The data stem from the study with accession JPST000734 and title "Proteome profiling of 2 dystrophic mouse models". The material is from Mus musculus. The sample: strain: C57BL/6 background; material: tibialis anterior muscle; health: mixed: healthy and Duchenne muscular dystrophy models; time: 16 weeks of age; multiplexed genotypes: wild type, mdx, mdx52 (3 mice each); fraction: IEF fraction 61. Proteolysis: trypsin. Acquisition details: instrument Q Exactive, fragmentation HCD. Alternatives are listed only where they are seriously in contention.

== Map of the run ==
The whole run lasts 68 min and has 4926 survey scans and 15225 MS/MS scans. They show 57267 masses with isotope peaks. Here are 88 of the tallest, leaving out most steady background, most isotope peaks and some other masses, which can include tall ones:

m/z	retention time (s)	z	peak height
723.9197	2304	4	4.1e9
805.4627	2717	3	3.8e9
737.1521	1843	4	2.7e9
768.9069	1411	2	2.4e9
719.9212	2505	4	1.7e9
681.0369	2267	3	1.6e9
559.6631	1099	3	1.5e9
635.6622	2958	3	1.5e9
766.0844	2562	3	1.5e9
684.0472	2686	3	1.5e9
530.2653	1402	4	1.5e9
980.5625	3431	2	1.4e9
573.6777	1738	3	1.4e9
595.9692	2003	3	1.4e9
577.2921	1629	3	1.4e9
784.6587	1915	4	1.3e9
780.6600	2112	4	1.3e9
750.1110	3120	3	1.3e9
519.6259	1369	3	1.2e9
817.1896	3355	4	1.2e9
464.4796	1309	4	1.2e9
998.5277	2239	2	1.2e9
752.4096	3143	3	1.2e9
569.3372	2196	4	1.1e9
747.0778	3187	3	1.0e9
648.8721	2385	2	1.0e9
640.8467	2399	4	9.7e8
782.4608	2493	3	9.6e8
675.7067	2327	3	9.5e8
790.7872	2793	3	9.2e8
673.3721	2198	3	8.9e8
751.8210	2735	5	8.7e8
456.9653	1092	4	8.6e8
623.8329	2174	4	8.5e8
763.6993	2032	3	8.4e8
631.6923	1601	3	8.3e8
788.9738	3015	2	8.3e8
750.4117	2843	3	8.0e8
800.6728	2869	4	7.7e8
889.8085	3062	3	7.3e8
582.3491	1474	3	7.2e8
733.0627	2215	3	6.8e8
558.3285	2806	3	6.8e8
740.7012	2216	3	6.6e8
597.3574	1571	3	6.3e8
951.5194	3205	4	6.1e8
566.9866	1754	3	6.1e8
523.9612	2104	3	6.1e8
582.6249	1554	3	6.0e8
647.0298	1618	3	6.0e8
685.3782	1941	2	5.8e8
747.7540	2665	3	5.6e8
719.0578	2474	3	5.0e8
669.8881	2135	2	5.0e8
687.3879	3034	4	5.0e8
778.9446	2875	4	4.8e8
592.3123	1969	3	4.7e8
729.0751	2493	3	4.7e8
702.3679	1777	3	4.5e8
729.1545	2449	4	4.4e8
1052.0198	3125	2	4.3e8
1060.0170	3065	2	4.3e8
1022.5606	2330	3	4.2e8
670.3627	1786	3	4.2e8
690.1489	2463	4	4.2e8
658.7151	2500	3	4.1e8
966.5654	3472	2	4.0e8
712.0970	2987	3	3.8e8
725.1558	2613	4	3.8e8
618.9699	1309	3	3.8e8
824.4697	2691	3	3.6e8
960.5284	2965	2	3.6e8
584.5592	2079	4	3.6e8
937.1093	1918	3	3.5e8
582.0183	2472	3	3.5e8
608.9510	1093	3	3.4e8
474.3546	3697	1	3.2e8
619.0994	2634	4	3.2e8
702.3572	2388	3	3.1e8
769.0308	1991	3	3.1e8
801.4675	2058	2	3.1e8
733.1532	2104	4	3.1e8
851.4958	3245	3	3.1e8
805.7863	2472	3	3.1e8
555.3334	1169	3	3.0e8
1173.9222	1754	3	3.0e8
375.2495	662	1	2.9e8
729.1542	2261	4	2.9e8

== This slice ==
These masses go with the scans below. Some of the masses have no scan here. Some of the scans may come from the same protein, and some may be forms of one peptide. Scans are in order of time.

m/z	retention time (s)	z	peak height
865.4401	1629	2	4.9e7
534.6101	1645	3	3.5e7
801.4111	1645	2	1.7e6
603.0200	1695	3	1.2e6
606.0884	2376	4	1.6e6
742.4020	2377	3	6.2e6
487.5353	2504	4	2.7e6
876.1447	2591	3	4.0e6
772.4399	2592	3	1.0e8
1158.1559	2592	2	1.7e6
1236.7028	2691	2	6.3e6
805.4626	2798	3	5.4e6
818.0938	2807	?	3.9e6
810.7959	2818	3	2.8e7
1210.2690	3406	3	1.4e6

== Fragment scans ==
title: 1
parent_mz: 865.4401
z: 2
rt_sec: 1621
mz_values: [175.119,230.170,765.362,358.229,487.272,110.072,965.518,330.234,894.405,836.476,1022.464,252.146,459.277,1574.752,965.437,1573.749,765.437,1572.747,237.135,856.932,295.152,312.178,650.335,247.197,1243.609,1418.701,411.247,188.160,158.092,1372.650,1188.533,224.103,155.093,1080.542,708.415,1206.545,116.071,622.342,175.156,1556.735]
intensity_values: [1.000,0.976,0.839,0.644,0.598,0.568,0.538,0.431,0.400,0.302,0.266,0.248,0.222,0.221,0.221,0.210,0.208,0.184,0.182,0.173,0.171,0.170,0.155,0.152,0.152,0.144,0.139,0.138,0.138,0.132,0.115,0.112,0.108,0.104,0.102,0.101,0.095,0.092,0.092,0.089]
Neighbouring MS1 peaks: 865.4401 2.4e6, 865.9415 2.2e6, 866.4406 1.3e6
Top hit: [TMT6plex]-QEYDEAGPSIVHR - high, 99%
Labelled peaks: 110.072 -> imm(H); 158.092 -> y1-17; 175.119 -> y1; 230.170 -> cleaved tag; 237.135 -> int(VH); 295.152 -> y2-17; 312.178 -> y2; 330.234 -> a1; 358.229 -> b1; 411.247 -> y3; 459.277 -> a2; 487.272 -> b2; 622.342 -> a3; 650.335 -> b3; 708.415 -> y6; 765.362 -> b4; 765.437 -> y7; 836.476 -> y8; 856.932 -> parent-17^2+; 894.405 -> b5; 965.437 -> b6; 965.518 -> y9; 1022.464 -> b7; 1080.542 -> y10; 1188.533 -> b9-18; 1206.545 -> b9; 1243.609 -> y11; 1372.650 -> y12; 1418.701 -> b11

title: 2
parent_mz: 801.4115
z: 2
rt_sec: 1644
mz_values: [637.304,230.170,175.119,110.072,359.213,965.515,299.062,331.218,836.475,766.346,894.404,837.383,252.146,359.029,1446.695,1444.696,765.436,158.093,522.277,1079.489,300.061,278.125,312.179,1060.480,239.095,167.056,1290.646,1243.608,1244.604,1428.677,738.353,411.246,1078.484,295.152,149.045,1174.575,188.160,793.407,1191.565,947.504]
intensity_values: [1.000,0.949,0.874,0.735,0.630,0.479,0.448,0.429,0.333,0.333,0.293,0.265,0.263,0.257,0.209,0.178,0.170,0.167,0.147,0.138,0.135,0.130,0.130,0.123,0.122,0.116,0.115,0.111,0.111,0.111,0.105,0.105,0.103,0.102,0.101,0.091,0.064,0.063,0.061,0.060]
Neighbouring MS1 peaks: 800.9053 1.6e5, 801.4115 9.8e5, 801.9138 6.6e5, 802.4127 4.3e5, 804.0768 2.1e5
Relative to scan 1, the neutral mass is about 128.06 Da lighter. The peaks in common include scan 1's y1, y2, y3, y7, y8, y9 and y11. Shifted by that mass: scan 1's b2 to 359.213 (b1 here), b3 to 522.277 (b2 here), b4 to 637.304 (b3 here), b5 to 766.346 (b4 here), b6 to 837.383 (b5 here).
Top hit: [TMT6plex]-EYDEAGPSIVHR - high, 99%
Labelled peaks: 110.072 -> imm(H); 158.093 -> y1-17; 175.119 -> y1; 230.170 -> cleaved tag; 295.152 -> y2-17; 312.179 -> y2; 331.218 -> a1; 359.213 -> b1; 411.246 -> y3; 522.277 -> b2; 637.304 -> b3; 738.353 -> a4; 765.436 -> y7; 766.346 -> b4; 836.475 -> y8; 837.383 -> b5; 894.404 -> b6; 947.504 -> y9-18; 965.515 -> y9; 1060.480 -> b8-18; 1078.484 -> b8; 1079.489 -> b8 M+1; 1191.565 -> b9; 1243.608 -> y11; 1244.604 -> y11 M+1; 1290.646 -> b10

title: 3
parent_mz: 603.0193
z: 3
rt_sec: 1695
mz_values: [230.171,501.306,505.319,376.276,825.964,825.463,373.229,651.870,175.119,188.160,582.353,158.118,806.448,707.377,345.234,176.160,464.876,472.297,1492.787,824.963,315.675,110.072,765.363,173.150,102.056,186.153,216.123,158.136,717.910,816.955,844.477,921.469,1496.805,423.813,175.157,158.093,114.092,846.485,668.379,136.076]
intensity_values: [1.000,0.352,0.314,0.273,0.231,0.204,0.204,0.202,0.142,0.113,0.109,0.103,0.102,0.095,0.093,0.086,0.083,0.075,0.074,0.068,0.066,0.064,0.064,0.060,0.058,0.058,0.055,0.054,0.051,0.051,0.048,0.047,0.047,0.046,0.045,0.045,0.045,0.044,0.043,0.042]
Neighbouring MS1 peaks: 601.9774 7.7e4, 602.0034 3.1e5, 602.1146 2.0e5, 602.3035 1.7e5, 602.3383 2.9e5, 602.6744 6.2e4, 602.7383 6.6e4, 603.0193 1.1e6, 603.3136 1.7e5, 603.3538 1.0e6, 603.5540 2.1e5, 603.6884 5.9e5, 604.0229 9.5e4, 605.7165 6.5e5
Top hit: [TMT6plex]-E[Methyl]VGK[TMT6plex]DVSDEK[TMT6plex] - fairly high, 90%
Labelled peaks: 102.056 -> imm(E); 230.171 -> cleaved tag; 345.234 -> a1; 373.229 -> b1; 376.276 -> y1; 472.297 -> b2; 501.306 -> b5^2+; 505.319 -> y2; 651.870 -> b8^2+; 668.379 -> y8^2+; 707.377 -> y4; 717.910 -> y9^2+; 806.448 -> y5; 921.469 -> y6

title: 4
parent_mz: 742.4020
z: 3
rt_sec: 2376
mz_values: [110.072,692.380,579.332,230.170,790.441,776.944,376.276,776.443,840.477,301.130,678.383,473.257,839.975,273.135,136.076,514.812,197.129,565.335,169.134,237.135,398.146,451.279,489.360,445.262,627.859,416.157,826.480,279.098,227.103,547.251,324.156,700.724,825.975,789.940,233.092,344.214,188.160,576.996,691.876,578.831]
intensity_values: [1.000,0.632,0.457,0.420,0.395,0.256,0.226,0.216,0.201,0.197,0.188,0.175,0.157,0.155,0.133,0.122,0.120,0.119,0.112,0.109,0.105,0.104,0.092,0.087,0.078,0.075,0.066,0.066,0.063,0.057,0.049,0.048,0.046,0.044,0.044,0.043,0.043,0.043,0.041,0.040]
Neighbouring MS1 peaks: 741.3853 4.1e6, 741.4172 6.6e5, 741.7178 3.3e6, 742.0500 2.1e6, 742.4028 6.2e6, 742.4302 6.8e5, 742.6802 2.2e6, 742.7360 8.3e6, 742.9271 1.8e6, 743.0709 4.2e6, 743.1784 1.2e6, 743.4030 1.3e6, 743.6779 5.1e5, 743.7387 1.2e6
Top hit: no reliable match

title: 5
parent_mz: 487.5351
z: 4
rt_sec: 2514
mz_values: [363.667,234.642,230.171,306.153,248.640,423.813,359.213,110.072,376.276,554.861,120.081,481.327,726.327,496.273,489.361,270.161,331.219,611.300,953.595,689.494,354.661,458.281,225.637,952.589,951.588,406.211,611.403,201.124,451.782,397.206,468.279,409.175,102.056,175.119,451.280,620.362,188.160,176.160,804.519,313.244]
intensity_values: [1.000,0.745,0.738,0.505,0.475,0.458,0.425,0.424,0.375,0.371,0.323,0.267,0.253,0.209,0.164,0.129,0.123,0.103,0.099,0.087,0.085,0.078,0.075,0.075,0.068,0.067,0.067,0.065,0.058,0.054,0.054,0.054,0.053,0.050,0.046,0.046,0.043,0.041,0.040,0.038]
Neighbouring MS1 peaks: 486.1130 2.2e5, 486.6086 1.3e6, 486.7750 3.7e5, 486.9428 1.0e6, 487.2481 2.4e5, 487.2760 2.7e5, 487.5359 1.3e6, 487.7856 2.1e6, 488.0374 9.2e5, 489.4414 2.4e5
Top hit: [TMT6plex]-EHDDIFDK[TMT6plex]LK[TMT6plex] - high, 99%
Labelled peaks: 102.056 -> imm(E); 110.072 -> imm(H); 120.081 -> imm(F); 230.171 -> cleaved tag; 248.640 -> b2^2+; 306.153 -> b3^2+; 331.219 -> a1; 354.661 -> b4-18^2+; 359.213 -> b1; 363.667 -> b4^2+; 376.276 -> y1; 423.813 -> y3^2+; 468.279 -> a2; 481.327 -> y4^2+; 489.361 -> y2; 496.273 -> b2; 554.861 -> y5^2+; 611.300 -> b3; 611.403 -> y6^2+; 620.362 -> int(FDK[TMT6plex]); 726.327 -> b4

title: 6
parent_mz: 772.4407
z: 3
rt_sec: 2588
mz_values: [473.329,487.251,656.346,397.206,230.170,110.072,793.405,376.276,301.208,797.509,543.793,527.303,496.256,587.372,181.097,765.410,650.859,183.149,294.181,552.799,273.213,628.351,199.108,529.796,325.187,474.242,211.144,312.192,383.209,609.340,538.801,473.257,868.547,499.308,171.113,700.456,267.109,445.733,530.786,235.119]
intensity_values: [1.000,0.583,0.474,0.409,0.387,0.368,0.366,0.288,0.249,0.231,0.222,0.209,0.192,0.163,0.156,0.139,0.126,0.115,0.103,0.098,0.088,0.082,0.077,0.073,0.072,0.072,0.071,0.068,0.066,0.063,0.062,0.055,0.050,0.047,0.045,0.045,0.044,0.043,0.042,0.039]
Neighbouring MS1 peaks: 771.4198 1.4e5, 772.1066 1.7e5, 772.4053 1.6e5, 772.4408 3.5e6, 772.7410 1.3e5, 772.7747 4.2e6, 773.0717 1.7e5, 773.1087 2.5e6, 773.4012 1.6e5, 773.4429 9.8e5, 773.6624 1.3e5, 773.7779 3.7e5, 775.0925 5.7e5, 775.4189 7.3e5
Top hit: [TMT6plex]-APEEHPTLLTEAPLNPK[TMT6plex] - high, 99%
Labelled peaks: 110.072 -> imm(H); 171.113 -> int(PT-28); 181.097 -> int(PT-18); 183.149 -> int(PL-28); 199.108 -> int(PT); 211.144 -> int(PL); 230.170 -> cleaved tag; 235.119 -> int(HP); 267.109 -> int(EH); 273.213 -> a1; 294.181 -> int(PTL-18); 301.208 -> b1; 312.192 -> int(PTL); 325.187 -> int(PLN); 376.276 -> y1; 397.206 -> b5^2+; 445.733 -> b6^2+; 473.329 -> y2; 487.251 -> b7-18^2+; 496.256 -> b7^2+; 499.308 -> a3; 527.303 -> b3; 543.793 -> b8-18^2+; 552.799 -> b8^2+; 587.372 -> y3; 609.340 -> b9^2+; 628.351 -> a4; 650.859 -> b10-18^2+; 656.346 -> b4; 700.456 -> y4; 765.410 -> a5; 793.405 -> b5; 797.509 -> y5; 868.547 -> y6

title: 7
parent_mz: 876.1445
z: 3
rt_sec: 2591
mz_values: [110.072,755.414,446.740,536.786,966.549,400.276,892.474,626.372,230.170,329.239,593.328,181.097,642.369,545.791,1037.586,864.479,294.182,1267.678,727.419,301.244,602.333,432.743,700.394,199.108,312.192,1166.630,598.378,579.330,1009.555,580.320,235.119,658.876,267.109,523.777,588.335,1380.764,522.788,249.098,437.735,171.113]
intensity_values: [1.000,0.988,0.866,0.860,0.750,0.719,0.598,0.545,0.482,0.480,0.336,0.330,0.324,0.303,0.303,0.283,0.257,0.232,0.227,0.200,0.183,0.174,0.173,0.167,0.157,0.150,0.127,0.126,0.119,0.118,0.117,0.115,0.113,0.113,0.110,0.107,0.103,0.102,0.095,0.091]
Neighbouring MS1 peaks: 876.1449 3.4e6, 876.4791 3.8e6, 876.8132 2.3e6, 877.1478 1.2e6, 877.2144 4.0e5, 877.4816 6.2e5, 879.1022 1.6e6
Top hit: [TMT6plex]-VAPEEHPTLLTEAPLNPK[Succinyl]ANR - very low, 25%
Labelled peaks: 110.072 -> imm(H); 171.113 -> int(PT-28); 181.097 -> int(PT-18); 199.108 -> int(PT); 230.170 -> cleaved tag; 235.119 -> int(HP); 249.098 -> int(EH-18); 267.109 -> int(EH); 294.182 -> int(PTL-18); 301.244 -> a1; 312.192 -> int(PTL); 329.239 -> b1; 400.276 -> b2; 437.735 -> b6-18^2+; 446.740 -> b6^2+; 536.786 -> b8-18^2+; 545.791 -> b8^2+; 593.328 -> b9-18^2+; 598.378 -> a4; 602.333 -> b9^2+; 626.372 -> b4; 658.876 -> b10^2+; 700.394 -> b11-18^2+; 727.419 -> a5; 755.414 -> b5; 864.479 -> a6; 892.474 -> b6

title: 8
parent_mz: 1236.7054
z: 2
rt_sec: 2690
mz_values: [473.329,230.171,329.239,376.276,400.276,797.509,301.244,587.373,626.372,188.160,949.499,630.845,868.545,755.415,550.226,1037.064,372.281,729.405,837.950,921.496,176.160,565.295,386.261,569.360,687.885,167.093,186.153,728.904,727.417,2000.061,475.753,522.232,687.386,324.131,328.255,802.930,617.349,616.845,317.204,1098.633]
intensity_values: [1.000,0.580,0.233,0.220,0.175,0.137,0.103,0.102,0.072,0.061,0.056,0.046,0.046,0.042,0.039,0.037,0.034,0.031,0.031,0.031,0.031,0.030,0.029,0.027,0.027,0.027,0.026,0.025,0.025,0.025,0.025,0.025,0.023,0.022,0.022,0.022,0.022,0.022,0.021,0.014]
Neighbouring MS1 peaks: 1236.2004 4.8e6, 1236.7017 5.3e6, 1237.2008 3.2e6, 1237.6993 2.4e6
Top hit: not identified

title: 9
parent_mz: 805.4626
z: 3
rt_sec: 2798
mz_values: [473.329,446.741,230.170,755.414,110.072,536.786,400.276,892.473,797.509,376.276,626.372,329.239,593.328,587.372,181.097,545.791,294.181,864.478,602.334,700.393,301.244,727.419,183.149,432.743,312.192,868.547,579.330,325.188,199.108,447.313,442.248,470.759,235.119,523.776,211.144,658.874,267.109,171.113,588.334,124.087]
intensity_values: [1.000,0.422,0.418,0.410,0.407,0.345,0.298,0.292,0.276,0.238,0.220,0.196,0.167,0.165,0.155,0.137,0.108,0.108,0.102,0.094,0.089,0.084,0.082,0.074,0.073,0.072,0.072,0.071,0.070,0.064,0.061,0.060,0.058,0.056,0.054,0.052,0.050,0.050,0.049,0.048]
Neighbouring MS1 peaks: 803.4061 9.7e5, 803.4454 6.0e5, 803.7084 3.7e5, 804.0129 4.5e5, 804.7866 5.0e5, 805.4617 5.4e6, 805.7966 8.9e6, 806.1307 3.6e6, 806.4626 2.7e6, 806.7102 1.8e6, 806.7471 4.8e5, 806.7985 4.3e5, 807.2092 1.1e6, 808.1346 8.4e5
Against scan 6, the neutral mass is about 99.07 Da heavier. Shared peaks include that scan's y1, y2, y3, y5 and y6. Moved by the same mass, divided by the ion's charge: that scan's b1 to 400.276 (b2 here), b3 to 626.372 (b4 here), b4 to 755.414 (b5 here), b5 to 892.473 (b6 here), b5^2+ to 446.741 (b6^2+ here).
Top hit: [TMT6plex]-VAPEEHPTLLTEAPLNPK[TMT6plex] - high, 99%
Labelled peaks: 110.072 -> imm(H); 171.113 -> int(PT-28); 181.097 -> int(PT-18); 183.149 -> int(PL-28); 199.108 -> int(PT); 211.144 -> int(PL); 230.170 -> cleaved tag; 235.119 -> int(HP); 267.109 -> int(EH); 294.181 -> int(PTL-18); 301.244 -> a1; 312.192 -> int(PTL); 325.188 -> int(PLN); 329.239 -> b1; 376.276 -> y1; 400.276 -> b2; 446.741 -> b6^2+; 473.329 -> y2; 536.786 -> b8-18^2+; 545.791 -> b8^2+; 587.372 -> y3; 593.328 -> b9-18^2+; 602.334 -> b9^2+; 626.372 -> b4; 658.874 -> b10^2+; 700.393 -> b11-18^2+; 727.419 -> a5; 755.414 -> b5; 797.509 -> y5; 864.478 -> a6; 868.547 -> y6; 892.473 -> b6

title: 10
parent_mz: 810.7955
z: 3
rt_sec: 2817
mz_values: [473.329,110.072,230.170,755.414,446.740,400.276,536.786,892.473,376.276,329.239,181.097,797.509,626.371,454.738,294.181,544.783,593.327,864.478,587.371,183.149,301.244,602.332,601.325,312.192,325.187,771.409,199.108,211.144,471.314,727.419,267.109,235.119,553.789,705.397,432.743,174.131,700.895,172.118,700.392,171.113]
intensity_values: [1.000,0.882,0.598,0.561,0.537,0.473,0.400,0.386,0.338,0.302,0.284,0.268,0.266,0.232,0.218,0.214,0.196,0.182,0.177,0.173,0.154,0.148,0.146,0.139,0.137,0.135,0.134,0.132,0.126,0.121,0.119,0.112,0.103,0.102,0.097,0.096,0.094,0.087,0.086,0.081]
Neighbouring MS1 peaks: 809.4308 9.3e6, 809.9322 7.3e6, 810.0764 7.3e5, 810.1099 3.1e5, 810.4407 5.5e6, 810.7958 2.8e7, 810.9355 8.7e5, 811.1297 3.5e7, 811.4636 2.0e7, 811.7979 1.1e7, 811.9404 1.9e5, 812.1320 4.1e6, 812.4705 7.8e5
Relative to scan 9, the neutral mass is about 16.00 Da heavier. The peaks in common include that scan's b4, b5, b6, b6^2+, y1, y2, y3 and y5. Shifted by that mass, divided by the ion's charge: scan 9's b8^2+ to 553.789.
Top hit: [TMT6plex]-VAPEEHP[Oxidation]TLLTEAPLNPK[TMT6plex] - medium, 65%
Labelled peaks: 110.072 -> imm(H); 183.149 -> int(PL-28); 211.144 -> int(PL); 230.170 -> cleaved tag; 267.109 -> int(EH); 301.244 -> a1; 325.187 -> int(PLN); 329.239 -> b1; 376.276 -> y1; 400.276 -> b2; 446.740 -> b6^2+; 473.329 -> y2; 544.783 -> b8-18^2+; 553.789 -> b8^2+; 587.371 -> y3; 601.325 -> b9-18^2+; 626.371 -> b4; 727.419 -> a5; 755.414 -> b5; 797.509 -> y5; 864.478 -> a6; 892.473 -> b6

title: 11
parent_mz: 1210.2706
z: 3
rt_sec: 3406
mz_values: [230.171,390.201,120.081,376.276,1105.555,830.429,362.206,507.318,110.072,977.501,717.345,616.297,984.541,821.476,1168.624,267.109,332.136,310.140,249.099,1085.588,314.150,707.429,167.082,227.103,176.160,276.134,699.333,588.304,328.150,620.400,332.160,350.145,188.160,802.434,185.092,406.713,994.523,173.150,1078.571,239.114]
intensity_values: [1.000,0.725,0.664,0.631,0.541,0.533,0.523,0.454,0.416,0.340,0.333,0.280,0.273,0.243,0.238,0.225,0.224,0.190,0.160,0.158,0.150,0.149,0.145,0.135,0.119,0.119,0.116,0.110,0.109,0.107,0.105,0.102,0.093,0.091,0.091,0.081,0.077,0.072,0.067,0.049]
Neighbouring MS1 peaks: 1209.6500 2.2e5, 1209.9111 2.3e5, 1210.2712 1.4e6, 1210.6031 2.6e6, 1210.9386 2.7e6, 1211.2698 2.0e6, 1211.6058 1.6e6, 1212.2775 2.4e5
Top hit: [TMT6plex]-C[Carbamidomethyl]PETLFQPSFIGMESAGIHET[Dehydrated]TYNSIMK[TMT6plex] - medium, 80%
Labelled peaks: 110.072 -> imm(H); 120.081 -> imm(F); 167.082 -> int(PS-18); 185.092 -> int(PS); 227.103 -> int(PE); 230.171 -> cleaved tag; 239.114 -> int(HE-28); 249.099 -> int(HE-18); 267.109 -> int(HE); 276.134 -> int(FQ); 310.140 -> int(PET-18); 314.150 -> int(PSF-18); 328.150 -> int(PET); 332.136 -> int(HET[Dehydrated]-18); 332.160 -> int(PSF); 350.145 -> int(HET[Dehydrated]); 362.206 -> a1; 376.276 -> y1; 390.201 -> b1; 507.318 -> y2; 588.304 -> a3; 616.297 -> b3; 620.400 -> y3; 699.333 -> b4-18; 707.429 -> y4; 717.345 -> b4; 802.434 -> a5; 821.476 -> y5; 830.429 -> b5; 977.501 -> b6; 984.541 -> y6; 1085.588 -> y7; 1105.555 -> b7; 1168.624 -> y8

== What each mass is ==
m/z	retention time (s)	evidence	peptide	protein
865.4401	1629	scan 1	[TMT6plex]-QEYDEAGPSIVHR	Acta1 (or a close relative)
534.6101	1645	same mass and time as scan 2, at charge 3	[TMT6plex]-EYDEAGPSIVHR	Acta1 (or a close relative)
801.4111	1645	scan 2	[TMT6plex]-EYDEAGPSIVHR	Acta1 (or a close relative)
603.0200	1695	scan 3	[TMT6plex]-E[Methyl]VGK[TMT6plex]DVSDEK[TMT6plex]	Cs
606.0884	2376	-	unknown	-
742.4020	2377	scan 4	unknown	-
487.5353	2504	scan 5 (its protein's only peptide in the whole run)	[TMT6plex]-EHDDIFDK[TMT6plex]LK[TMT6plex]	Opa1 (rests on one peptide)
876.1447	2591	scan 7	[TMT6plex]-VAPEEHPTLLTEAPLNPK[Succinyl]ANR (only a guess)	Acta1 (or a close relative), if the peptide is right
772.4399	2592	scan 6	[TMT6plex]-APEEHPTLLTEAPLNPK[TMT6plex]	Acta1 (or a close relative)
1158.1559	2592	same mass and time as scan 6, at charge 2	[TMT6plex]-APEEHPTLLTEAPLNPK[TMT6plex]	Acta1 (or a close relative)
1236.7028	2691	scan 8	unknown	-
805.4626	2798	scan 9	[TMT6plex]-VAPEEHPTLLTEAPLNPK[TMT6plex]	Acta1 (or a close relative)
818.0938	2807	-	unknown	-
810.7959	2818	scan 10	[TMT6plex]-VAPEEHP[Oxidation]TLLTEAPLNPK[TMT6plex] (uncertain)	Acta1 (or a close relative), if the peptide is right
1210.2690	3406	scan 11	[TMT6plex]-C[Carbamidomethyl]PETLFQPSFIGMESAGIHET[Dehydrated]TYNSIMK[TMT6plex] (uncertain)	Acta1 (or a close relative), if the peptide is right

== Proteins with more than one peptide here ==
- Scans 1, 2, 6 and 9: 4 peptides of Actin, alpha skeletal muscle (Acta1, P68134). These scans cover residues 98-115 and 362-374 of its 377 residues. Each could also come from a close relative. Scans 7, 10 and 11 may belong here too.